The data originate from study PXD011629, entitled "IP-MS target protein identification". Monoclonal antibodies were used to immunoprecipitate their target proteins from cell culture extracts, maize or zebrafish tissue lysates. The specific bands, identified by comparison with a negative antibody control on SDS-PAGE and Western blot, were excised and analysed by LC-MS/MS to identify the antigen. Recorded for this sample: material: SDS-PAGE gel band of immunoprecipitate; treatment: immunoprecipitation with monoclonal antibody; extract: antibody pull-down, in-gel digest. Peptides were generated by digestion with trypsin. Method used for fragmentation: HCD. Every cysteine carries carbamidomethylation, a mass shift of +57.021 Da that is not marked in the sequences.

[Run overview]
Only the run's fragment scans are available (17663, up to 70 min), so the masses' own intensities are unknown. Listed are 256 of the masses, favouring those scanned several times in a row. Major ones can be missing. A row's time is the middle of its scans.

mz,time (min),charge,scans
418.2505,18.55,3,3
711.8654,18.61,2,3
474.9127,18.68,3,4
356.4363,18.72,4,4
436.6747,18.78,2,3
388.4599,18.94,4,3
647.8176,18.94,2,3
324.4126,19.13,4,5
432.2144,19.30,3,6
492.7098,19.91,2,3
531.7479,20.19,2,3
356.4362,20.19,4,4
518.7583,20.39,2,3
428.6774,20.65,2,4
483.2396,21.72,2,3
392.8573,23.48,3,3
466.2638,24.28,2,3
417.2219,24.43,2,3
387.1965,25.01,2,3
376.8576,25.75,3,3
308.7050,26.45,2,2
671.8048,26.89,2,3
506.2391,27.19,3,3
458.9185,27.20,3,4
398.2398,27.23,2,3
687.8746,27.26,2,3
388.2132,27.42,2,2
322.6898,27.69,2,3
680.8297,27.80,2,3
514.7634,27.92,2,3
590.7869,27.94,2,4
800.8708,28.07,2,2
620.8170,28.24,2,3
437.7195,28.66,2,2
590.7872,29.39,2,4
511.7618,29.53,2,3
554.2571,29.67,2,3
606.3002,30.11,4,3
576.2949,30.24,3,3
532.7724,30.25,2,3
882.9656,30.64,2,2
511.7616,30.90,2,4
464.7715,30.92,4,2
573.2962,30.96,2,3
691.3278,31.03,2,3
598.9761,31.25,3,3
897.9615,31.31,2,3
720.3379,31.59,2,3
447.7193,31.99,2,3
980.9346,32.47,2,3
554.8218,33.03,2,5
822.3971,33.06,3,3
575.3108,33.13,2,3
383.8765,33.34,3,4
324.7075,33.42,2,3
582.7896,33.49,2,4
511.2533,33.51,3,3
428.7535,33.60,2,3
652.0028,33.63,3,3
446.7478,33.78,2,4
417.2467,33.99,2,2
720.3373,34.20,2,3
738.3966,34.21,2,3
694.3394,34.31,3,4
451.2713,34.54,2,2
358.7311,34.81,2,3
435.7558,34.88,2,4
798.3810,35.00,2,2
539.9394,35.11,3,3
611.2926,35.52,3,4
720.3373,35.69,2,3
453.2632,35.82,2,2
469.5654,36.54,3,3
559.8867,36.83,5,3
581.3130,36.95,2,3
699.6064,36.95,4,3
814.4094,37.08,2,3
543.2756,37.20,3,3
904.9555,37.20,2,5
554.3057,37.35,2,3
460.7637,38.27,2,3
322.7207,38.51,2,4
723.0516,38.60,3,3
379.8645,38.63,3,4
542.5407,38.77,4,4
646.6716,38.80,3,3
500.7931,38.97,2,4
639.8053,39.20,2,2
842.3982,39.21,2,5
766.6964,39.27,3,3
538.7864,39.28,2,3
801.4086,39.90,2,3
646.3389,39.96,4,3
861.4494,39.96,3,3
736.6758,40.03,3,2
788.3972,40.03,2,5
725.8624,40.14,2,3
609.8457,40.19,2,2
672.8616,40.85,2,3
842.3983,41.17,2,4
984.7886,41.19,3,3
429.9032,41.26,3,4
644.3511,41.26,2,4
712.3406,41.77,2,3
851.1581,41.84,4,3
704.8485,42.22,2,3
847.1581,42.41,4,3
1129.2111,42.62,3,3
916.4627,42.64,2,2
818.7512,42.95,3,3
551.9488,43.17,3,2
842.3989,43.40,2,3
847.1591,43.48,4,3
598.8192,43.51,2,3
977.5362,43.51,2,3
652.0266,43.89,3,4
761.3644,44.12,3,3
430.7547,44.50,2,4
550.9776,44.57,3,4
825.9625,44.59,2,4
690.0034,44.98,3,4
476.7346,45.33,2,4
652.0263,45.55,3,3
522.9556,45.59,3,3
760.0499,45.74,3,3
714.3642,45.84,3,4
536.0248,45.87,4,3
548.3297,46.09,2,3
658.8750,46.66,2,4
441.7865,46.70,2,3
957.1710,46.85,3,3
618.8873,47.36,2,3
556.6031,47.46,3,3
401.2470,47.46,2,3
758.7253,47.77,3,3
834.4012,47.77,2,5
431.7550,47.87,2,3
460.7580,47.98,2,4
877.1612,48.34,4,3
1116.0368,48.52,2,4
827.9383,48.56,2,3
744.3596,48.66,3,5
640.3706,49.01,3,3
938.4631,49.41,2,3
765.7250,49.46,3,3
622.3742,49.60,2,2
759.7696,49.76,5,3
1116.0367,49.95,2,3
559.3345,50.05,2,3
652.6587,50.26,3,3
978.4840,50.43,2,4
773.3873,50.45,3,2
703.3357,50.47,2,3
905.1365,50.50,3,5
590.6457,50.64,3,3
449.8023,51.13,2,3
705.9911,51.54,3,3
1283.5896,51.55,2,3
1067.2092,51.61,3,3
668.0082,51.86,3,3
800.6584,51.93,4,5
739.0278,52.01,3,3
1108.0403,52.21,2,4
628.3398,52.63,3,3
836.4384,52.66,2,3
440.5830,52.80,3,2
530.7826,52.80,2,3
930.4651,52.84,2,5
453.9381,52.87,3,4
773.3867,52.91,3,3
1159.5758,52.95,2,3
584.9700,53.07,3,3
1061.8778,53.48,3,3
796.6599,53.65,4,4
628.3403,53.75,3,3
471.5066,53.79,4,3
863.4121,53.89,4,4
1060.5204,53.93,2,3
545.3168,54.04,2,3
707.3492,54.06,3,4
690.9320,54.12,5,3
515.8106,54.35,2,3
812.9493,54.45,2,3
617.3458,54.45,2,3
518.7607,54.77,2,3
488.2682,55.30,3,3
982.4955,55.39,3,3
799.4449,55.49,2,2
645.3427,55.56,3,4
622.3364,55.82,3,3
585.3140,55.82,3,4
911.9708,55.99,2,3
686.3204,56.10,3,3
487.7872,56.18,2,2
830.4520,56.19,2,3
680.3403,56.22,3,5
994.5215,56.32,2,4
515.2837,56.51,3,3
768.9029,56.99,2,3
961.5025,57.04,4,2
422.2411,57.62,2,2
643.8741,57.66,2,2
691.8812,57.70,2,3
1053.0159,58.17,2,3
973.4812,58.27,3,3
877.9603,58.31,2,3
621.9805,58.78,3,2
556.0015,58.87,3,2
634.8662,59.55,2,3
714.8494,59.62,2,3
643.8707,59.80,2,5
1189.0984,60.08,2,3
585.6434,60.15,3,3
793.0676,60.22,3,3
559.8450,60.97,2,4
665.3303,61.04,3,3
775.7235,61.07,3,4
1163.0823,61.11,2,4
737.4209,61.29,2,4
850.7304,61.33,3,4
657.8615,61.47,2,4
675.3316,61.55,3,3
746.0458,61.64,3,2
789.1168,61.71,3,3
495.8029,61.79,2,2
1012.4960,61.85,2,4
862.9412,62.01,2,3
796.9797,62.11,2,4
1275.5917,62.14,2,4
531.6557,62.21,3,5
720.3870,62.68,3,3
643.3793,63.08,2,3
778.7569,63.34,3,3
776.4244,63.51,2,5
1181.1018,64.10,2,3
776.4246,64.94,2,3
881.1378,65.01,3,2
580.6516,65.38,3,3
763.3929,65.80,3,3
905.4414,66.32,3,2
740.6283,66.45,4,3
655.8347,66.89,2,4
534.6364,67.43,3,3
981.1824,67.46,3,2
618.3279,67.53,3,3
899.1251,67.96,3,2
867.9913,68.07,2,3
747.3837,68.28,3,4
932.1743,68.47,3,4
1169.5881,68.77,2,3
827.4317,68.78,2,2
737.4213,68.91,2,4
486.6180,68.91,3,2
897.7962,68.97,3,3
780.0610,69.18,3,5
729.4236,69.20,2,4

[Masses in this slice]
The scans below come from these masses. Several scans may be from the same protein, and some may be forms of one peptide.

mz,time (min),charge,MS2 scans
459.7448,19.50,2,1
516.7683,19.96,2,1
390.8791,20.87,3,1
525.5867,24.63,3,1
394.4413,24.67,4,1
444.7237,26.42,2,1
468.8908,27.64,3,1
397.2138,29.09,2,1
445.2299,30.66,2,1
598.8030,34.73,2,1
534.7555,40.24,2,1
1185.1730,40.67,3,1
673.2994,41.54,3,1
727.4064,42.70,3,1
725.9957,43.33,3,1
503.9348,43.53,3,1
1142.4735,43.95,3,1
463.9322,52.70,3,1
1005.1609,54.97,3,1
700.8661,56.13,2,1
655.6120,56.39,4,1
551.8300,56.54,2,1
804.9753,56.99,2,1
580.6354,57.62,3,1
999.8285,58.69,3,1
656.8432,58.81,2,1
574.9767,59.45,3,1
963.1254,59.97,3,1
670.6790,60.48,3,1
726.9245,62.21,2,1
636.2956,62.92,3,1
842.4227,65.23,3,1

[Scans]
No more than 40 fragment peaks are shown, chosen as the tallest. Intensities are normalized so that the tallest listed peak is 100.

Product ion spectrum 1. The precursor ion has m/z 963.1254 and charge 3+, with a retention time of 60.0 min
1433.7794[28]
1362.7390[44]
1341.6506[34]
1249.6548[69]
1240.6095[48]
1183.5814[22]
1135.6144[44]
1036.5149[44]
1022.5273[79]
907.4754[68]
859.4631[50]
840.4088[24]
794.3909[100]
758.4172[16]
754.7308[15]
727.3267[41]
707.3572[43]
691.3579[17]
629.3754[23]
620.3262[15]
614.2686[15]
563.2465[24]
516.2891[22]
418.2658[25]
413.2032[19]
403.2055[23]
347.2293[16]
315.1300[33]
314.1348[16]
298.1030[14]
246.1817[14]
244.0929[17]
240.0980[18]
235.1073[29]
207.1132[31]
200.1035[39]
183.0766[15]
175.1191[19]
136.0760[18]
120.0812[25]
Best candidate: not identified

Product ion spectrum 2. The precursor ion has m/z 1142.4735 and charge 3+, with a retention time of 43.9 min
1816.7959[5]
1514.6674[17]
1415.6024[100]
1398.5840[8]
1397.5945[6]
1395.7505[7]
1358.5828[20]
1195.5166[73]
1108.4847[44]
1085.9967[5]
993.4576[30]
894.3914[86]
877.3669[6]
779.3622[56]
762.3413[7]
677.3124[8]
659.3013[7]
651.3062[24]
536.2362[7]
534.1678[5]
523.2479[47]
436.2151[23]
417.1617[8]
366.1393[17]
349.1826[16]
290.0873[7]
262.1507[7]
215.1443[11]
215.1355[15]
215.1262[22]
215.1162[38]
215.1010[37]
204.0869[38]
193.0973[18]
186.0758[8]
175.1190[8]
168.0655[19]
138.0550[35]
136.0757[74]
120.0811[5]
Best candidate: ATEDFLGSSSGYSSEDDYVGYSDVDQQSSSSR
Estimated probability: 99%
Other possibilities: none
Annotation: y13 = 1415.6024, y8 = 894.3914, imm. Y = 136.0757, y11 = 1195.5166, y7 = 779.3622, y5 = 523.2479, y10 = 1108.4847, internal DV = 215.1010, y9 = 993.4576, y6 = 651.3062, y4 = 436.2151, y12 = 1358.5828, y14 = 1514.6674, y3 = 349.1826, b6 = 677.3124, b4 = 417.1617, y13-17 = 1398.5840, y1 = 175.1190, y2 = 262.1507, y7-17 = 762.3413, b6-18 = 659.3013, y13-18 = 1397.5945, y8-17 = 877.3669, imm. F = 120.0811

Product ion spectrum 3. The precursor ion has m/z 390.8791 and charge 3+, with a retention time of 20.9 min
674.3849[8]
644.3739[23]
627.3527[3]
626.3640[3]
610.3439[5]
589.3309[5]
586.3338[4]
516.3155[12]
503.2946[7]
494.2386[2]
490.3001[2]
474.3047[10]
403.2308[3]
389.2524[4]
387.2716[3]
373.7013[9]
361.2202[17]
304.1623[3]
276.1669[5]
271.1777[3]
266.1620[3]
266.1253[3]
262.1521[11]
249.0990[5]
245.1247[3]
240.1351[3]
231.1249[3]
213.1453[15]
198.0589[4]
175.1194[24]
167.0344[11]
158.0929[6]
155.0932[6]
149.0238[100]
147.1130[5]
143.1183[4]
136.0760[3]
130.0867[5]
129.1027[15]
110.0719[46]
Best candidate: KHSQTDLVSR
Estimated probability: 99%
Other possibilities: none
Annotation: imm. H = 110.0719, y1 = 175.1194, y3 = 361.2202, y2 = 262.1521, y4 = 474.3047, y1-17 = 158.0929, y5 = 589.3309, y2-17 = 245.1247, b2 = 266.1620

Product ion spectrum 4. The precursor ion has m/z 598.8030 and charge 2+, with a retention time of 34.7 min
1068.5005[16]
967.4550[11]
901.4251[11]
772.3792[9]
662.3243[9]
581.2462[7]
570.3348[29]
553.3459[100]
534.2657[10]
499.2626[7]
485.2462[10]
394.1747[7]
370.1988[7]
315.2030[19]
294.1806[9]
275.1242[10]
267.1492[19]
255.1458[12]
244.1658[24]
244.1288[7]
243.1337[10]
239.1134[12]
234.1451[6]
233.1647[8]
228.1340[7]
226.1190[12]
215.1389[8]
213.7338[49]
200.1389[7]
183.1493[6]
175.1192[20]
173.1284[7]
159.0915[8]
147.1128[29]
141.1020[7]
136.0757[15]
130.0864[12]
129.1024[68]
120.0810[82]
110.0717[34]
Best candidate: KTAEDMNLFK
Estimated probability: 90%
Other possibilities: none
Annotation: imm. F = 120.0810, y1-18 = 129.1024, y1 = 147.1128, y9 = 1068.5005, y1-17 = 130.0864, y8 = 967.4550, y2 = 294.1806

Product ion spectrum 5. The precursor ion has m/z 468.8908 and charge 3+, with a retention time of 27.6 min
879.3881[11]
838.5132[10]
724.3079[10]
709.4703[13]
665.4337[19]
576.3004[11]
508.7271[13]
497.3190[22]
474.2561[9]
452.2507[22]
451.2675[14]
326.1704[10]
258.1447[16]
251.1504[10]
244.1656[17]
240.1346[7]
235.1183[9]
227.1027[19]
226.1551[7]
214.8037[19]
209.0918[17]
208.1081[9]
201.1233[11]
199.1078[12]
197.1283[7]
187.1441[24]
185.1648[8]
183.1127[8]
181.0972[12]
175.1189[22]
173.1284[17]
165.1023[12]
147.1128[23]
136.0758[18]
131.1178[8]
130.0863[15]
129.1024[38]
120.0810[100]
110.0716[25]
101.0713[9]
Best candidate: FQLHDCTQVEK
Estimated probability: 90%
Other possibilities: none
Annotation: imm. F = 120.0810, y1-18 = 129.1024, imm. H = 110.0716, y1 = 147.1128, y2-18 = 258.1447, y1-17 = 130.0863, y8(2+) = 508.7271, y7 = 879.3881, imm. Q = 101.0713

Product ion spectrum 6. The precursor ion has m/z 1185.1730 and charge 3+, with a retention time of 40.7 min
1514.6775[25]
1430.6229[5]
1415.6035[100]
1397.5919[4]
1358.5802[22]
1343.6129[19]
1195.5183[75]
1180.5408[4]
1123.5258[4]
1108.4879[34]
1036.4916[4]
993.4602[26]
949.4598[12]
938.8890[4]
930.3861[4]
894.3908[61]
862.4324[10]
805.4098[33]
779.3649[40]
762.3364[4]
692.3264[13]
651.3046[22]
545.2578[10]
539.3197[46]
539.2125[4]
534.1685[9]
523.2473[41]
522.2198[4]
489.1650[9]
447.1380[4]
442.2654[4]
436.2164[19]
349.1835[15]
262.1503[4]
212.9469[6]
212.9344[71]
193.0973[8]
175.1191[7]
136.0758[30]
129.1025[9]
Relative to scan 2, the neutral mass is about 128.10 Da heavier. Shared peaks include that scan's y7, y8, y9, y10, y11, y12, y13 and y14. Moved by the same mass: scan 2's b4 to 545.2578 (b5 here), b6 to 805.4098 (b7 here).
Best candidate: KATEDFLGSSSGYSSEDDYVGYSDVDQQSSSSR
Estimated probability: 99%
Other possibilities: none
Annotation: y13 = 1415.6035, y11 = 1195.5183, y8 = 894.3908, y5 = 523.2473, y7 = 779.3649, y10 = 1108.4879, b7 = 805.4098, imm. Y = 136.0758, y9 = 993.4602, y14 = 1514.6775, y12 = 1358.5802, y6 = 651.3046, b13 = 1343.6129, y4 = 436.2164, y3 = 349.1835, b6 = 692.3264, b9 = 949.4598, b8 = 862.4324, b5 = 545.2578, y1 = 175.1191, b18(2+) = 938.8890, b12 = 1180.5408, b11 = 1123.5258, y7-17 = 762.3364, y2 = 262.1503, b10 = 1036.4916, internal SEDD = 447.1380, y13-18 = 1397.5919

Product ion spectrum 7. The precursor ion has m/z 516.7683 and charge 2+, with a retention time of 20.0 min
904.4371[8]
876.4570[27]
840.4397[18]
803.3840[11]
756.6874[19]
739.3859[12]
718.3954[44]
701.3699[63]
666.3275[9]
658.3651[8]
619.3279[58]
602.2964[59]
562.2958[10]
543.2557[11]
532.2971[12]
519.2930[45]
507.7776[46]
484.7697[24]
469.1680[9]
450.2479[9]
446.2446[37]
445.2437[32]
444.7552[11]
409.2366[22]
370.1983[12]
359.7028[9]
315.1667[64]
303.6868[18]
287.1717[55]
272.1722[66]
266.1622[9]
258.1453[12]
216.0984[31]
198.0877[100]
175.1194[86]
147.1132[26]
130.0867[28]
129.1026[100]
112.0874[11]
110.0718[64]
Best candidate: KTHM(+15.99)PFQK
Estimated probability: 99%
Other possibilities: none
Annotation: y1-18 = 129.1026, imm. H = 110.0718, y4 = 519.2930, y1-17 = 130.0867, y1 = 147.1132, parent-64(2+) = 484.7697, y7-64 = 840.4397, y2-17 = 258.1453, y6-64 = 739.3859, y6 = 803.3840, b4-64 = 450.2479, y5 = 666.3275, y7 = 904.4371

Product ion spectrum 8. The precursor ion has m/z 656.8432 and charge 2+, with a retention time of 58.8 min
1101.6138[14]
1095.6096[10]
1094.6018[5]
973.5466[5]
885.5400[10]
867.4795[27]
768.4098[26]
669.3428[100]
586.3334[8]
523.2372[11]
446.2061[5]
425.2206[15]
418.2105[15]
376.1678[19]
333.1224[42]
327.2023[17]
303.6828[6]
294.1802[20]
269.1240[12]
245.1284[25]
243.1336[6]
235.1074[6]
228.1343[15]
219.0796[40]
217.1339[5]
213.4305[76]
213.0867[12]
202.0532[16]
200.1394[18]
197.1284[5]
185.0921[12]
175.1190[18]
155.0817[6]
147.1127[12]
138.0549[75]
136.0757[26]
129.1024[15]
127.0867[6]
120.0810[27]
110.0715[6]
Best candidate: AM(+15.99)NIVVPFMFK
Estimated probability: 99%
Other possibilities: none
Annotation: y5 = 669.3428, b3 = 333.1224, b2 = 219.0796, y7 = 867.4795, imm. F = 120.0810, y6 = 768.4098, internal PF = 245.1284, y2 = 294.1802, internal PFM = 376.1678, internal NI-28 = 200.1394, internal NIV = 327.2023, y3 = 425.2206, a4 = 418.2105, internal NI = 228.1343, y1-18 = 129.1024, b3-64 = 269.1240, y1 = 147.1127, internal PFMF = 523.2372, b2-64 = 155.0817, y9 = 1094.6018, internal VP = 197.1284, b4 = 446.2061, internal PF-28 = 217.1339

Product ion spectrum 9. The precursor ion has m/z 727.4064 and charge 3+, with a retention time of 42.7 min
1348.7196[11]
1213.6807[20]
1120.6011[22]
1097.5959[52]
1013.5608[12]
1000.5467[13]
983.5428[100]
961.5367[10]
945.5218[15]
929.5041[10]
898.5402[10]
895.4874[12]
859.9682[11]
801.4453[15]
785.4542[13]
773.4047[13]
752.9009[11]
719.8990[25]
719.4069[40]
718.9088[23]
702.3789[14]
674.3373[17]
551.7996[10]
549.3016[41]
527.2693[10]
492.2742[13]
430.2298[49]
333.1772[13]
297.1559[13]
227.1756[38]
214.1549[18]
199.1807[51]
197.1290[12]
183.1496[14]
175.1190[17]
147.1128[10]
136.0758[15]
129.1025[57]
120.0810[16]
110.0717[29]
Best candidate: KYVATLGVEVHPLVFHTNR
Estimated probability: 99%
Other possibilities: none
Annotation: y8 = 983.5428, imm. H = 110.0717, y9 = 1120.6011, y5 = 674.3373, y1 = 175.1190, imm. F = 120.0810, imm. Y = 136.0758, y8(2+) = 492.2742, y6 = 773.4047, y16(2+) = 895.4874, y15(2+) = 859.9682, y11 = 1348.7196, y13(2+) = 752.9009, y4 = 527.2693, y9-18(2+) = 551.7996, b9 = 961.5367
Apparently also in the isolation window: QLSLDINKLPGEK, charge 2, m/z 727.91; its peaks: y1 = 147.1128, y3 = 333.1772, y4 = 430.2298, y7 = 785.4542, y8 = 898.5402, y9 = 1013.5608, y11 = 1213.6807

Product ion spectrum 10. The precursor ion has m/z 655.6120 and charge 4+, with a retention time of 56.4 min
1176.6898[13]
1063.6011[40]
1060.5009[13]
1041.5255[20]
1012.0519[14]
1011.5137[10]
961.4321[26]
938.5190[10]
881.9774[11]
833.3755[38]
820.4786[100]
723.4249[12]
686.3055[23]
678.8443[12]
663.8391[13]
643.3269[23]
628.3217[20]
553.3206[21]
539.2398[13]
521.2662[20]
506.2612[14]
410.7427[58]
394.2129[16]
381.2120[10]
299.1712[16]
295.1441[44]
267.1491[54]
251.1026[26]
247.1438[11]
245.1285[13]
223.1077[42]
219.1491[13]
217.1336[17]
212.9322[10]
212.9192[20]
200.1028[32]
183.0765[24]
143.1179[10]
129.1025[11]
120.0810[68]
Best candidate: AQQGIVFLDEVDKIGSVPGIHQLR
Estimated probability: 90%
Other possibilities: none
Annotation: y7 = 820.4786, imm. F = 120.0810, y7(2+) = 410.7427, y10 = 1063.6011, b2 = 200.1028, b2-17 = 183.0765, y4 = 553.3206, internal QGI = 299.1712, y18(2+) = 1012.0519, y11 = 1176.6898, internal VF-28 = 219.1491, y6 = 723.4249, y16(2+) = 881.9774, internal VF = 247.1438, y17(2+) = 938.5190

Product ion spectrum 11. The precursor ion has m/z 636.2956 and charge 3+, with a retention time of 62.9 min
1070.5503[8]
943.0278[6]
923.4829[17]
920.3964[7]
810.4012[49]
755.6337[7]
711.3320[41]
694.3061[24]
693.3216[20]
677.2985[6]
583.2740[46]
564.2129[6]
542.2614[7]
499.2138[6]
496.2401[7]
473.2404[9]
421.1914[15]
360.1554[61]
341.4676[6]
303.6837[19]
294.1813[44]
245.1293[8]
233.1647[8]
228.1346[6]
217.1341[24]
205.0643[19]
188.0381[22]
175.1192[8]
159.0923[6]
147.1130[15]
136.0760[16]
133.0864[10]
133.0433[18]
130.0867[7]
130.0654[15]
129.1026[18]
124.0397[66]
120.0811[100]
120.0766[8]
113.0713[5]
Best candidate: GM(+15.99)PFDLCFLVQSSDFK
Estimated probability: 99%
Other possibilities: none
Annotation: imm. F = 120.0811, internal PFD = 360.1554, y7 = 810.4012, y5 = 583.2740, y2 = 294.1813, y6 = 711.3320, y6-17 = 694.3061, internal PF-28 = 217.1341, y6-18 = 693.3216, b2 = 205.0643, y1-18 = 129.1026, imm. C(cam) = 133.0433, y8 = 923.4829, y1 = 147.1130, internal LCF = 421.1914, internal PFDL = 473.2404, y9 = 1070.5503, internal PF = 245.1293, y1-17 = 130.0867, y4 = 496.2401, b8-64 = 920.3964, internal VQ = 228.1346, b6 = 677.2985, b5 = 564.2129

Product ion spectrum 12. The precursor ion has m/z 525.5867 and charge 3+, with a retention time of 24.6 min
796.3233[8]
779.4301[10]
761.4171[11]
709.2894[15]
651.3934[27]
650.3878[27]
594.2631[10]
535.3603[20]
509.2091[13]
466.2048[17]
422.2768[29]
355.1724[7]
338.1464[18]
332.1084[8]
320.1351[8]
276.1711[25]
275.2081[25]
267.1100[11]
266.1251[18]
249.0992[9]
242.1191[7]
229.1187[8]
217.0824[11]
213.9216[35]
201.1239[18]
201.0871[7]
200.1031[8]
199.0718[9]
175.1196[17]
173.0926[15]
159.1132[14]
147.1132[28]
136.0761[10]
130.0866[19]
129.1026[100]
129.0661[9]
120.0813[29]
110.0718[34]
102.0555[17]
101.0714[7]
Best candidate: AEHQQDSEDLFKK
Estimated probability: 99%
Other possibilities: none
Annotation: y1-18 = 129.1026, imm. H = 110.0718, imm. F = 120.0813, y3 = 422.2768, y1 = 147.1132, y5 = 650.3878, internal FK = 276.1711, y2 = 275.2081, y4 = 535.3603, y1-17 = 130.0866, b3 = 338.1464, internal DL-28 = 201.1239, internal HQ = 266.1251, b4 = 466.2048, imm. E = 102.0555, b6 = 709.2894, a2 = 173.0926, internal HQQD = 509.2091, y6-18 = 761.4171, internal SE = 217.0824, internal EH = 267.1100, b5 = 594.2631, y6 = 779.4301, internal SE-18 = 199.0718, internal EH-18 = 249.0992, internal DL = 229.1187, b7 = 796.3233, b3-18 = 320.1351, internal DSE = 332.1084, imm. Q = 101.0714, b2 = 201.0871

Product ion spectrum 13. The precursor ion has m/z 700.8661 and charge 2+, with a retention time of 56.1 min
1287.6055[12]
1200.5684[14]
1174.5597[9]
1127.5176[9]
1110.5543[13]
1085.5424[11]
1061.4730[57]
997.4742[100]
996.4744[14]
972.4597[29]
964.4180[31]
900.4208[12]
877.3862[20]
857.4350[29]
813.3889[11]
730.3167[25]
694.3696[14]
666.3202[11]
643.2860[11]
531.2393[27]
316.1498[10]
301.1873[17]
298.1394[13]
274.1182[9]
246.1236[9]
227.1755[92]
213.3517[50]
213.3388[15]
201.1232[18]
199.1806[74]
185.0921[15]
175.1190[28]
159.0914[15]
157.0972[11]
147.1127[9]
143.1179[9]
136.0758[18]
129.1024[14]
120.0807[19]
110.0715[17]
Best candidate: ILLPSFSSFM(+15.99)SR
Estimated probability: 99%
Other possibilities: none
Annotation: y9-64 = 997.4742, b2 = 227.1755, a2 = 199.1806, y9 = 1061.4730, y8 = 964.4180, y1 = 175.1190, y9(2+) = 531.2393, y6 = 730.3167, y7 = 877.3862, imm. F = 120.0807, internal PS = 185.0921, y10-64 = 1110.5543, y8-64 = 900.4208, y5 = 643.2860, internal PS-28 = 157.0972, y7-64 = 813.3889, y6-64 = 666.3202, y10 = 1174.5597
Apparently also in the isolation window: LSDLDYMQFIR, charge 2, m/z 700.85; its peaks: b2 = 201.1232, b3 = 316.1498, y5 = 694.3696, y6 = 857.4350, y7 = 972.4597, y8 = 1085.5424, y9 = 1200.5684, y10 = 1287.6055

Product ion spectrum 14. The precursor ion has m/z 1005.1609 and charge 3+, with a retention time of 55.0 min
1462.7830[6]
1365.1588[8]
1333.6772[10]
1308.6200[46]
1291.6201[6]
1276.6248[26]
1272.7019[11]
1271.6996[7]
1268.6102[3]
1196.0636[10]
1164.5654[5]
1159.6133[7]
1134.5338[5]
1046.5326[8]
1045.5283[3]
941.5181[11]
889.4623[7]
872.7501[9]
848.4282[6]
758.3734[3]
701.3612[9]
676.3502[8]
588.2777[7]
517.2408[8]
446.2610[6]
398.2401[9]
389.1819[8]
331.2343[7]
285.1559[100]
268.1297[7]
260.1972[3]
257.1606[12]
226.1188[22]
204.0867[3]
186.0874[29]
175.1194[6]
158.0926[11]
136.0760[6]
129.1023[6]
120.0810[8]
Best candidate: NAVIPQYQALFSM(+15.99)DKCELNVTEDALK
Estimated probability: 90%
Other possibilities: none
Annotation: b3 = 285.1559, y22(2+) = 1308.6200, b2 = 186.0874, y22-64(2+) = 1276.6248, internal PQ = 226.1188, a3 = 257.1606, a2 = 158.0926, y20(2+) = 1196.0636, y12-18(2+) = 701.3612, b4 = 398.2401, imm. F = 120.0810, y6 = 676.3502, internal PQY = 389.1819, internal PQYQ = 517.2408, y23(2+) = 1365.1588, internal PQYQA = 588.2777, y8 = 889.4623, y3 = 331.2343, b3-17 = 268.1297, y1-18 = 129.1023, y4 = 446.2610, y11 = 1291.6201, imm. Y = 136.0760, y2 = 260.1972

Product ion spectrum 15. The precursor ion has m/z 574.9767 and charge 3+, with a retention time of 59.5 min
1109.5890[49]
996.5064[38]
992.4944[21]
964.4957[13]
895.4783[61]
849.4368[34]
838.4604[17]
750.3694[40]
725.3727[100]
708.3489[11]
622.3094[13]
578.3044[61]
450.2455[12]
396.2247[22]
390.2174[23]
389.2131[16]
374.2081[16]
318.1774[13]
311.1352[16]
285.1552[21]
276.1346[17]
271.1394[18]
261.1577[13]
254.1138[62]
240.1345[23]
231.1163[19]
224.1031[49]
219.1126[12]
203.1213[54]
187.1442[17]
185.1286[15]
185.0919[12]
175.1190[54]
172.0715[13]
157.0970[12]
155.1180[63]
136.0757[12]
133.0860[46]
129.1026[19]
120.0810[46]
Best candidate: VMVNGILFVQYFHR
Estimated probability: 99%
Other possibilities: none
Annotation: y1 = 175.1190, a2 = 203.1213, y8 = 1109.5890, imm. F = 120.0810, y5 = 750.3694, y7 = 996.5064, y6 = 849.4368, internal NGI = 285.1552, b2 = 231.1163, internal VNG = 271.1394, y4 = 622.3094, imm. Y = 136.0757

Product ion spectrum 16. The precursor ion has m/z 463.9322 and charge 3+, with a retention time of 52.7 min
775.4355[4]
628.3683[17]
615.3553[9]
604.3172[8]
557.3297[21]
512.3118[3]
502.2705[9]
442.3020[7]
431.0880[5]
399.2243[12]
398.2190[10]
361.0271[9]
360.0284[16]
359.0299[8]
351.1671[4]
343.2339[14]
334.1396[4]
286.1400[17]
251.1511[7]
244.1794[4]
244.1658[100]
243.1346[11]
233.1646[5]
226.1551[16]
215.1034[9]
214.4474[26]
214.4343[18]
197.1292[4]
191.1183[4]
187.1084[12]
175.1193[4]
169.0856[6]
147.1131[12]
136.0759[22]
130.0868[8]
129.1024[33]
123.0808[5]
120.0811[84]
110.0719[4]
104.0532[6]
Best candidate: MKIELFADVVPK
Estimated probability: 99%
Other possibilities: none
Annotation: y2 = 244.1658, imm. F = 120.0811, y1-18 = 129.1024, y5 = 557.3297, internal ADV = 286.1400, y6 = 628.3683, y2-18 = 226.1551, y3 = 343.2339, y1 = 147.1131, internal DV-28 = 187.1084, internal IE = 243.1346, b4 = 502.2705, b5 = 615.3553, internal DV = 215.1034, y1-17 = 130.0868, y4 = 442.3020, imm. M = 104.0532, internal VP = 197.1292, internal FAD = 334.1396, y7 = 775.4355

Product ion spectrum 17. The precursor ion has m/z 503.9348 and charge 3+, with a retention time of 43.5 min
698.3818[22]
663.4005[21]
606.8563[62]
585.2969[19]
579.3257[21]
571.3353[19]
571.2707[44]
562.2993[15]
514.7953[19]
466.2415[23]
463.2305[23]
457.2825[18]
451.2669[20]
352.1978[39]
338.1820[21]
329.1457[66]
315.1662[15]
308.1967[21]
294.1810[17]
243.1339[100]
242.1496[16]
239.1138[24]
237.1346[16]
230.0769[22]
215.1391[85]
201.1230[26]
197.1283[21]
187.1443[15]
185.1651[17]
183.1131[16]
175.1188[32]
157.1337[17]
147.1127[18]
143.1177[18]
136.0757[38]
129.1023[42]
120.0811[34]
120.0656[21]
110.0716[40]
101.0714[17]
Best candidate: LEVGGDIQLTHVQT
Estimated probability: 90%
Other possibilities: none
Annotation: b2 = 243.1339, a2 = 215.1391, internal VGGD = 329.1457, b6 = 571.2707, imm. H = 110.0716, internal LTH = 352.1978, y4-18 = 466.2415, y6 = 698.3818, internal GGD = 230.0769, y1 = 120.0656, internal THV = 338.1820, internal LTHV = 451.2669, y5 = 585.2969, imm. Q = 101.0714

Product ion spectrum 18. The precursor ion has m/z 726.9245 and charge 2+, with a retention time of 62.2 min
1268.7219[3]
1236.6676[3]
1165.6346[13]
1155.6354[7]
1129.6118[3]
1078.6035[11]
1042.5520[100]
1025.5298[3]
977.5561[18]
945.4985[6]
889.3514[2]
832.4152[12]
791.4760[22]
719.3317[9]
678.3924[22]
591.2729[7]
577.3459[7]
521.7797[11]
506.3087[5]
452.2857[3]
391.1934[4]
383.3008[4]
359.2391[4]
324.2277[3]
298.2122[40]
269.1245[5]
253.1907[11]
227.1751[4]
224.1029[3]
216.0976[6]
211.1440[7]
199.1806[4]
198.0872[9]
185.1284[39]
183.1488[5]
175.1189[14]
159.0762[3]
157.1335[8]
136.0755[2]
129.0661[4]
Best candidate: IALLPLLQAETDR
Estimated probability: 99%
Other possibilities: none
Annotation: y9 = 1042.5520, b3 = 298.2122, b2 = 185.1284, y1 = 175.1189, y7 = 832.4152, y9(2+) = 521.7797, y6 = 719.3317, a2 = 157.1335, y5 = 591.2729, y10 = 1155.6354, internal LP = 211.1440, y8 = 945.4985, internal LP-28 = 183.1488, y3 = 391.1934, internal LL = 227.1751, internal LL-28 = 199.1806, internal LLP = 324.2277, y9-17 = 1025.5298, y11 = 1268.7219, internal PLLQ = 452.2857

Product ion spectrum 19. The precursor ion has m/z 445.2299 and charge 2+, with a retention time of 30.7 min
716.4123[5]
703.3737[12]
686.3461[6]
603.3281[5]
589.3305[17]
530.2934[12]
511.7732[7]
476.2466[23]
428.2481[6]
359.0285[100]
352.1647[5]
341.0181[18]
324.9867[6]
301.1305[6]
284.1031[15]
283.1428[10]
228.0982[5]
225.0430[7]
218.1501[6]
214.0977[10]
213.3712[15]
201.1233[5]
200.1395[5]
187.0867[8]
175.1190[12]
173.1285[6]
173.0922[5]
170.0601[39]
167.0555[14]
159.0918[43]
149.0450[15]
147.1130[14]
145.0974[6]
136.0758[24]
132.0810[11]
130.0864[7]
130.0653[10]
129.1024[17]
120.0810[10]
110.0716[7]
Best candidate: WNLGSNAK
Estimated probability: 99%
Other possibilities: none
Annotation: imm. W = 159.0918, y5 = 476.2466, y1-18 = 129.1024, y6 = 589.3305, b2-17 = 284.1031, y1 = 147.1130, y7 = 703.3737, y1-17 = 130.0864, y7-17 = 686.3461, y2 = 218.1501, b2 = 301.1305, y2-17 = 201.1233, y2-18 = 200.1395

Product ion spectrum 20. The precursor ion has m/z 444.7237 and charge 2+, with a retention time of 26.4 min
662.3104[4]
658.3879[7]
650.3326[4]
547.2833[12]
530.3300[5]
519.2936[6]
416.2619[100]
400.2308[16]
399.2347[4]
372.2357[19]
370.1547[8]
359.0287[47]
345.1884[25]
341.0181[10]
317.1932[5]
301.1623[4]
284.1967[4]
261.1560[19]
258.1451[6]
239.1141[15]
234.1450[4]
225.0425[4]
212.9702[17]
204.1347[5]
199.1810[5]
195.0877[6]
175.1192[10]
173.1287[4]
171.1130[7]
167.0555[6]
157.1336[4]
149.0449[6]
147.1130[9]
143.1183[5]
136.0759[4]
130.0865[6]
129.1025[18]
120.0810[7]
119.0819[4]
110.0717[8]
Best candidate: THMPFQK
Estimated probability: 95%
Other possibilities: none
Annotation: y1-18 = 129.1025, b2 = 239.1141, y1 = 147.1130, imm. H = 110.0717, b3 = 370.1547, imm. F = 120.0810, y4 = 519.2936, y1-17 = 130.0865, y2-17 = 258.1451, y5 = 650.3326

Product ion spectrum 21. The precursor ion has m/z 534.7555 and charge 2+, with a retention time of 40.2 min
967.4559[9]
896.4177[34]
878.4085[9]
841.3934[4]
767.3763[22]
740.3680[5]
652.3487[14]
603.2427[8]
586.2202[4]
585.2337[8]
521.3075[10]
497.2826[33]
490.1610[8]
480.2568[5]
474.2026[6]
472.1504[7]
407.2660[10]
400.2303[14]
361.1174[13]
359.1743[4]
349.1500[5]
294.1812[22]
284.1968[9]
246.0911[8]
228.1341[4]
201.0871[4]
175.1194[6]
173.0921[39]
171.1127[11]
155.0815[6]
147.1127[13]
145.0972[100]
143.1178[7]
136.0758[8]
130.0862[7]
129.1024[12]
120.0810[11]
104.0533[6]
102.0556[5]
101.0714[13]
Compared with scan 4, this peptide measures about 128.10 Da lighter. Recurring here: that scan's y1, y2 and y8.
Best candidate: TAEDMNLFK
Estimated probability: 99%
Other possibilities: none
Annotation: a2 = 145.0972, b2 = 173.0921, y7 = 896.4177, y6 = 767.3763, y2 = 294.1812, y5 = 652.3487, y1 = 147.1127, internal DMN = 361.1174, y1-18 = 129.1024, imm. F = 120.0810, y3 = 407.2660, y4 = 521.3075, y8 = 967.4559, y7-18 = 878.4085, internal EDMN = 490.1610, internal MN = 246.0911, y1-17 = 130.0862, imm. M = 104.0533, b2-18 = 155.0815, internal DMNL = 474.2026, imm. E = 102.0556, internal AE = 201.0871, internal MNL = 359.1743, internal NL = 228.1341
Apparently also in the isolation window: VALVYGQMNEPPGAR, charge 3, m/z 534.61; its peaks: b2 = 171.1127, y1 = 175.1194, b3 = 284.1968, y4 = 400.2303, y5 = 497.2826, y7 = 740.3680

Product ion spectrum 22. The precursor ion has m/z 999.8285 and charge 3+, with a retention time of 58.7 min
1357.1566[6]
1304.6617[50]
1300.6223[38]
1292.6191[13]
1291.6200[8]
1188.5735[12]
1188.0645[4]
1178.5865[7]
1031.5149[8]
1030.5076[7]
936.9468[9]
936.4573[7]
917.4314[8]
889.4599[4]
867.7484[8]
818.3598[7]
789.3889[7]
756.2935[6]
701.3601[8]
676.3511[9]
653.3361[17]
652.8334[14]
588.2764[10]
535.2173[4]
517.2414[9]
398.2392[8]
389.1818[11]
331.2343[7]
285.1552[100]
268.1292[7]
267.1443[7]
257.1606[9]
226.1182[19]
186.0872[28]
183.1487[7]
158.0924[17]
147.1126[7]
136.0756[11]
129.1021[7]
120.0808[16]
Against scan 14, this peptide measures about 16.00 Da lighter. Shared peaks include that scan's b2, b3, b4, y3, y6, y8 and y11. Moved by the same mass, divided by the ion's charge: scan 14's y20(2+) to 1188.0645, y22(2+) to 1300.6223, y23(2+) to 1357.1566.
Best candidate: NAVIPQYQALFSMDKCELNVTEDALK
Estimated probability: 90%
Other possibilities: none
Annotation: b3 = 285.1552, y22(2+) = 1300.6223, b2 = 186.0872, internal PQ = 226.1182, a2 = 158.0924, imm. F = 120.0808, imm. Y = 136.0756, internal PQY = 389.1818, internal PQYQA = 588.2764, a3 = 257.1606, y6 = 676.3511, internal PQYQ = 517.2414, y12-18(2+) = 701.3601, b4 = 398.2392, y11 = 1291.6200, y1-18 = 129.1021, y1 = 147.1126, b3-18 = 267.1443, y3 = 331.2343, b3-17 = 268.1292, y23(2+) = 1357.1566, y8 = 889.4599, y20(2+) = 1188.0645

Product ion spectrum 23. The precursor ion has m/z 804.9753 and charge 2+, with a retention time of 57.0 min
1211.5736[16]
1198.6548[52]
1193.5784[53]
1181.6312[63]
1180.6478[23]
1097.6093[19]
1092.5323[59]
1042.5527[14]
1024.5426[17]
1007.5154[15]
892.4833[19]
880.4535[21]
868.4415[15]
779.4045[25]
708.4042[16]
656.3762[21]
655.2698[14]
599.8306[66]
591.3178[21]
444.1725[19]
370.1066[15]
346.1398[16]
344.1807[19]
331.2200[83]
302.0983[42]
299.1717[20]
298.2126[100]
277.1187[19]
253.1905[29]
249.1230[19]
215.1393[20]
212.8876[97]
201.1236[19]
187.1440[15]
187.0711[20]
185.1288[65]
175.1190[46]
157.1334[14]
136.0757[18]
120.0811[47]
Relative to scan 18, the neutral mass is about 156.10 Da heavier. The peaks in common include scan 18's b2, b3 and y1. Moved by the same mass, divided by the ion's charge: that scan's y9 to 1198.6548 (y10 here), y9(2+) to 599.8306 (y10(2+) here).
Best candidate: IALLPLLQAETDRR
Estimated probability: 90%
Other possibilities: none
Annotation: b3 = 298.2126, y2 = 331.2200, y10(2+) = 599.8306, b2 = 185.1288, y10-17 = 1181.6312, y10 = 1198.6548, y1 = 175.1190, y10-18 = 1180.6478, y11(2+) = 656.3762, y10-17(2+) = 591.3178, a2 = 157.1334

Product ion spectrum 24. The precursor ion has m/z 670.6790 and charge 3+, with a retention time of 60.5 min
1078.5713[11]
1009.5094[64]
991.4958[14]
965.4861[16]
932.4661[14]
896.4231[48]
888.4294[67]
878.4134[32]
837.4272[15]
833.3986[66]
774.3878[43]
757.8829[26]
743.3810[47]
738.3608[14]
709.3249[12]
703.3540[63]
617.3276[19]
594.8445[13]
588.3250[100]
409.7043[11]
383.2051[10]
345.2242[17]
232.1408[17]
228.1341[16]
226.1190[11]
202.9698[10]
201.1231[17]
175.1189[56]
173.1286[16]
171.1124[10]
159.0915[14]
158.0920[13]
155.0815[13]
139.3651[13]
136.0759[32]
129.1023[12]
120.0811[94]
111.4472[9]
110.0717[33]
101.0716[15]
Best candidate: EALGHW(+31.99)LGLLNADGWIGR
Estimated probability: 80%
Other possibilities: none
Annotation: y5 = 588.3250, y8 = 888.4294, b15(2+) = 833.3986, b9 = 1009.5094, y6 = 703.3540, y1 = 175.1189, b8 = 896.4231, y13-17(2+) = 743.3810, y7 = 774.3878, imm. H = 110.0717, b8-18 = 878.4134, y2 = 232.1408, y3 = 345.2242, internal LN = 228.1341, imm. W = 159.0915, b9-18 = 991.4958, y1-17 = 158.0920, internal LG = 171.1124

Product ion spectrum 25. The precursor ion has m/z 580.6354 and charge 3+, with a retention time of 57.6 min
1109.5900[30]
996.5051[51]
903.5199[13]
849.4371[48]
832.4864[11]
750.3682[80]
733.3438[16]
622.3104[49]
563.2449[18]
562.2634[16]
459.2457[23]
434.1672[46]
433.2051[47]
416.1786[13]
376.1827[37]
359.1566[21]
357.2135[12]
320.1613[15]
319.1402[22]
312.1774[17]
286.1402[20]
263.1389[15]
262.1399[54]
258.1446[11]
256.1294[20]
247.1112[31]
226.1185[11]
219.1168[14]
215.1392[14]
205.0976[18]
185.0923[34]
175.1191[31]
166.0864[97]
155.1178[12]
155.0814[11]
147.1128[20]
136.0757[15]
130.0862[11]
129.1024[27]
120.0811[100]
Relative to scan 15, this peptide measures about 16.98 Da heavier. Recurring here: scan 15's y1, y4, y5, y6, y7 and y8.
Best candidate: VM(+15.99)VN(+0.98)GILFVQYFHR
Estimated probability: 95%
Other possibilities: none
Annotation: imm. F = 120.0811, y5 = 750.3682, y7 = 996.5051, y4 = 622.3104, y6 = 849.4371, b2 = 247.1112, y1 = 175.1191, y8 = 1109.5900, y3 = 459.2457, internal N(+0.98)GI = 286.1402, y2 = 312.1774, y5-17 = 733.3438, imm. Y = 136.0757, a2 = 219.1168

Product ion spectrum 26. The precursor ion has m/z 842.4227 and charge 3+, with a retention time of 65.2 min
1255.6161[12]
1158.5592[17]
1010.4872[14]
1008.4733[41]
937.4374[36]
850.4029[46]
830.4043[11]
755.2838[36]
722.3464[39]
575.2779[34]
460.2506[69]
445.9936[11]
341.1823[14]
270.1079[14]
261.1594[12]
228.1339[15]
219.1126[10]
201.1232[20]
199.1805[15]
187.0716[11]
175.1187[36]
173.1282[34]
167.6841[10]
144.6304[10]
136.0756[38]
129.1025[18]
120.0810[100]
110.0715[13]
Best candidate: GETVQVDTTNILFVASGAFN(+0.98)GLDR
Estimated probability: 90%
Other possibilities: none
Annotation: imm. F = 120.0810, y4 = 460.2506, y8 = 850.4029, y10 = 1008.4733, y6 = 722.3464, y9 = 937.4374, y1 = 175.1187, y5 = 575.2779, internal TV-28 = 173.1282, internal TV = 201.1232, b11 = 1158.5592, internal VQ = 228.1339, b3-18 = 270.1079, internal LF = 261.1594, b2 = 187.0716, internal AF = 219.1126

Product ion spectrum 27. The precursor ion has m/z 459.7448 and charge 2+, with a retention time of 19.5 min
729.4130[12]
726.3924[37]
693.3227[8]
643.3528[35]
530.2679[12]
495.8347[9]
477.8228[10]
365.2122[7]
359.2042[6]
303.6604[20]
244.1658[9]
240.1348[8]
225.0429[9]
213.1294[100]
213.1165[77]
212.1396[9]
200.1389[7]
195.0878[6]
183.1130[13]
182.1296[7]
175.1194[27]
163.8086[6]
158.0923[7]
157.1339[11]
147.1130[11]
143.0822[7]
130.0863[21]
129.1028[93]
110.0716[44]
Best candidate: KM(+15.99)LGNPSR
Estimated probability: 90%
Other possibilities: none
Annotation: y7-64 = 726.3924, y6 = 643.3528, y1 = 175.1194, y5 = 530.2679, b2-64 = 212.1396, y1-17 = 158.0923, y3 = 359.2042

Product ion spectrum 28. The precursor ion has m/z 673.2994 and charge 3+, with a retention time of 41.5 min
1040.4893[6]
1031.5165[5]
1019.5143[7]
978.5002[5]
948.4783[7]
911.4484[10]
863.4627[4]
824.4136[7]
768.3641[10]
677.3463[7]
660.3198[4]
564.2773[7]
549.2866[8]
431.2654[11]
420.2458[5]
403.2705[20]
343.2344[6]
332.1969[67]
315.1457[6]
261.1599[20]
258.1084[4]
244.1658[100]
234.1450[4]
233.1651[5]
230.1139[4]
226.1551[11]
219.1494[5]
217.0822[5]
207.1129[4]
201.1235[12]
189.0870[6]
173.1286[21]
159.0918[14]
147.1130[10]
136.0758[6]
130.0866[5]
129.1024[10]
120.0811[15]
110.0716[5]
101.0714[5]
Best candidate: SEWQSMTQESFQESSVK
Estimated probability: 99%
Other possibilities: none
Annotation: imm. F = 120.0811, imm. W = 159.0918, y1-18 = 129.1024, y8 = 911.4484, y1 = 147.1130, y5 = 549.2866, y6 = 677.3463, y7 = 824.4136, a2 = 189.0870, y9 = 1040.4893, b2 = 217.0822, imm. Q = 101.0714, y4 = 420.2458, y1-17 = 130.0866, y6-17 = 660.3198

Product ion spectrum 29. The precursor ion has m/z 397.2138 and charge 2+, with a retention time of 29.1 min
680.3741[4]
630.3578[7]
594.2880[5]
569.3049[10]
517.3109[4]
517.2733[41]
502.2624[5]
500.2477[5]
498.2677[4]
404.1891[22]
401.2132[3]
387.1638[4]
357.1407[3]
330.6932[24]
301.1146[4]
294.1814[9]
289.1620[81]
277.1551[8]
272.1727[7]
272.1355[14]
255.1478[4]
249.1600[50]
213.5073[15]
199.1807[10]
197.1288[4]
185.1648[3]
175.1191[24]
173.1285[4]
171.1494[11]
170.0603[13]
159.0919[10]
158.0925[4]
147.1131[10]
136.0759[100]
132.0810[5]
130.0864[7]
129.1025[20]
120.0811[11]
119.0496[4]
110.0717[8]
Best candidate: (-17.03)-QPLAEPR
Estimated probability: 35%
Other possibilities: none
Annotation: y1 = 175.1191, a3 = 294.1814, y2 = 272.1727, y1-17 = 158.0925, y2-17 = 255.1478, y3 = 401.2132

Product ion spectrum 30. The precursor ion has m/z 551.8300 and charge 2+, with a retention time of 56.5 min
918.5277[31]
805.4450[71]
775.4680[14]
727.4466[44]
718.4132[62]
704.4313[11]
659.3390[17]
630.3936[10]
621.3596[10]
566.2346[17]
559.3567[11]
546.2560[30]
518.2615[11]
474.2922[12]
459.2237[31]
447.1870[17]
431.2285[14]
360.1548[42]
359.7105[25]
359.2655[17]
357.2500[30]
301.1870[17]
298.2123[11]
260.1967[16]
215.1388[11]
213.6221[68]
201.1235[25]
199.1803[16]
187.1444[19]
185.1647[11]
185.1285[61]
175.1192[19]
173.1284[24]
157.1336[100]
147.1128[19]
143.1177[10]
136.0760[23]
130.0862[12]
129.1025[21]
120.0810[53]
Best candidate: ALISPFDVIK
Estimated probability: 99%
Other possibilities: none
Annotation: a2 = 157.1336, y7 = 805.4450, y6 = 718.4132, b2 = 185.1285, imm. F = 120.0810, internal PFD = 360.1548, y8 = 918.5277, internal PFDV = 459.2237, y6(2+) = 359.7105, internal IS = 201.1235, internal IS-28 = 173.1284, y1-18 = 129.1025, y1 = 147.1128, internal SPFD = 447.1870, y3 = 359.2655, y2 = 260.1967, y4 = 474.2922, y1-17 = 130.0862, b3 = 298.2123, y5 = 621.3596

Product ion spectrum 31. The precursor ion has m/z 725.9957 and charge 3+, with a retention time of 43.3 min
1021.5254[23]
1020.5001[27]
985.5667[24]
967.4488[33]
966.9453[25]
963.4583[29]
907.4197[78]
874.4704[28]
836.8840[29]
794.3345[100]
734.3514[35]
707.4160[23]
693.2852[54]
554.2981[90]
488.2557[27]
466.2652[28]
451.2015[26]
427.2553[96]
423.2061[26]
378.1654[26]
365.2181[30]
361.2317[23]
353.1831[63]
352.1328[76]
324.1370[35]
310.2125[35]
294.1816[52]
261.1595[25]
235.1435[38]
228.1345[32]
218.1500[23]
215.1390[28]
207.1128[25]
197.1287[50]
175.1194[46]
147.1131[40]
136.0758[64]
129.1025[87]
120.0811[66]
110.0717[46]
Best candidate: VYDYQEDGSVLLTCDAEAK
Estimated probability: 90%
Other possibilities: none
Annotation: y7 = 794.3345, y1-18 = 129.1025, y8 = 907.4197, imm. Y = 136.0758, y6 = 693.2852, y1 = 147.1131, a2 = 235.1435, internal LLTC = 488.2557, y9 = 1020.5001, b3 = 378.1654, y2 = 218.1500

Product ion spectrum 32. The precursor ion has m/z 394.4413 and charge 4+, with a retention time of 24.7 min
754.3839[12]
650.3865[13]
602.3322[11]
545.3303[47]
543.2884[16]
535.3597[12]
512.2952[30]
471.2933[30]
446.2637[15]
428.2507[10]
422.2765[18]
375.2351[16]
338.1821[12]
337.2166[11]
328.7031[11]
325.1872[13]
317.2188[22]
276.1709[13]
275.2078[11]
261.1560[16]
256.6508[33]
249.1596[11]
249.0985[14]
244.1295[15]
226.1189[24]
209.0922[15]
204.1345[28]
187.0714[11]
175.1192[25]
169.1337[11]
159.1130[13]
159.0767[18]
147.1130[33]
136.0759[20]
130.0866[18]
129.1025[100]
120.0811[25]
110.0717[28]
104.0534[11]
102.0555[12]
Same neutral mass as scan 12, in a different charge state and at about the same time. The peaks in common include that scan's y1, y2, y3, y4 and y5.
Best candidate: AEHQQDSEDLFKK
Estimated probability: 90%
Other possibilities: none
Annotation: y1-18 = 129.1025, y1 = 147.1130, imm. H = 110.0717, imm. F = 120.0811, y3 = 422.2765, y1-17 = 130.0866, y5 = 650.3865, y4 = 535.3597, imm. E = 102.0555, y2 = 275.2078

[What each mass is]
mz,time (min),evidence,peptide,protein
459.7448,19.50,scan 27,KM(+15.99)LGNPSR,FKBP8
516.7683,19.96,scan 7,KTHM(+15.99)PFQK,LGALS9
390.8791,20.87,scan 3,KHSQTDLVSR,TP53I11
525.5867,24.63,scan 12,AEHQQDSEDLFKK,SUN2
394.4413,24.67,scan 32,AEHQQDSEDLFKK,SUN2
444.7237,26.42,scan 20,THMPFQK,LGALS9
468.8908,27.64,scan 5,FQLHDCTQVEK,PTPRC
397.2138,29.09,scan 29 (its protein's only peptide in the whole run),(-17.03)-QPLAEPR (only a guess),"Uncharacterized protein (B8A262), if the peptide is right (rests on one peptide)"
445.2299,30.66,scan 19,WNLGSNAK,CD3G
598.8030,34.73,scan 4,KTAEDMNLFK,FADS2
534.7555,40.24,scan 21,TAEDMNLFK,FADS2
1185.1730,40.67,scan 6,KATEDFLGSSSGYSSEDDYVGYSDVDQQSSSSR,SUN2
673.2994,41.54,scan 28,SEWQSMTQESFQESSVK,SUN2
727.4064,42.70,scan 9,KYVATLGVEVHPLVFHTNR,RAN
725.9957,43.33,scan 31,VYDYQEDGSVLLTCDAEAK,CD3G
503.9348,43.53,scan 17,LEVGGDIQLTHVQT,LGALS9 (or a close relative)
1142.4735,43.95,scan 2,ATEDFLGSSSGYSSEDDYVGYSDVDQQSSSSR,SUN2
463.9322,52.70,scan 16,MKIELFADVVPK,PPIH
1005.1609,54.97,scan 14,NAVIPQYQALFSM(+15.99)DKCELNVTEDALK,CLPX
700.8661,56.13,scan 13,ILLPSFSSFM(+15.99)SR,GET1
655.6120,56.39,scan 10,AQQGIVFLDEVDKIGSVPGIHQLR,CLPX
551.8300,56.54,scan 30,ALISPFDVIK,SLC25A19
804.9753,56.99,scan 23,IALLPLLQAETDRR,NDUFA13
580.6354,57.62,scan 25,VM(+15.99)VN(+0.98)GILFVQYFHR,LGALS9
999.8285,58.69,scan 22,NAVIPQYQALFSMDKCELNVTEDALK,CLPX
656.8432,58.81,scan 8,AM(+15.99)NIVVPFMFK,ABCB7
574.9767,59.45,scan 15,VMVNGILFVQYFHR,LGALS9
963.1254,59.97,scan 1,not assigned,-
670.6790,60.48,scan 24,EALGHW(+31.99)LGLLNADGWIGR (uncertain),"MOGS, if the peptide is right"
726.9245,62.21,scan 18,IALLPLLQAETDR,NDUFA13
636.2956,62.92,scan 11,GM(+15.99)PFDLCFLVQSSDFK,LGALS9 (or a close relative)
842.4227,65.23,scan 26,GETVQVDTTNILFVASGAFN(+0.98)GLDR,CLPX

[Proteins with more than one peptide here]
- Scans 2, 6, 12, 28 and 32: 4 peptides of SUN domain-containing protein 2 (SUN2, Q9UH99, Homo sapiens). These scans cover residues 122-154, 364-376 and 393-409 of its 717 residues.
- Scans 4 and 21: 2 peptides of Acyl-CoA 6-desaturase (FADS2, O95864, Homo sapiens). These scans cover residues 118-127 of its 444 residues.
- Scans 7, 11, 15, 17, 20 and 25: 5 peptides of Galectin-9 (LGALS9, O00182, Homo sapiens). These scans cover residues 88-125 and 342-355 of its 355 residues. 2 of the peptides could also come from a close relative.
- Scans 10, 14, 22 and 26: 3 peptides of ATP-dependent clpX-like chaperone, mitochondrial (CLPX, O76031, Homo sapiens). These scans cover residues 350-373, 405-428 and 523-548 of its 633 residues.
- Scans 18 and 23: 2 peptides of NADH dehydrogenase [ubiquinone] 1 alpha subcomplex subunit 13 (NDUFA13, Q9P0J0, Homo sapiens). These scans cover residues 69-82 of its 144 residues.
- Scans 19 and 31: 2 peptides of T-cell surface glycoprotein CD3 gamma chain (CD3G, P09693, Homo sapiens). These scans cover residues 33-51 and 72-79 of its 182 residues.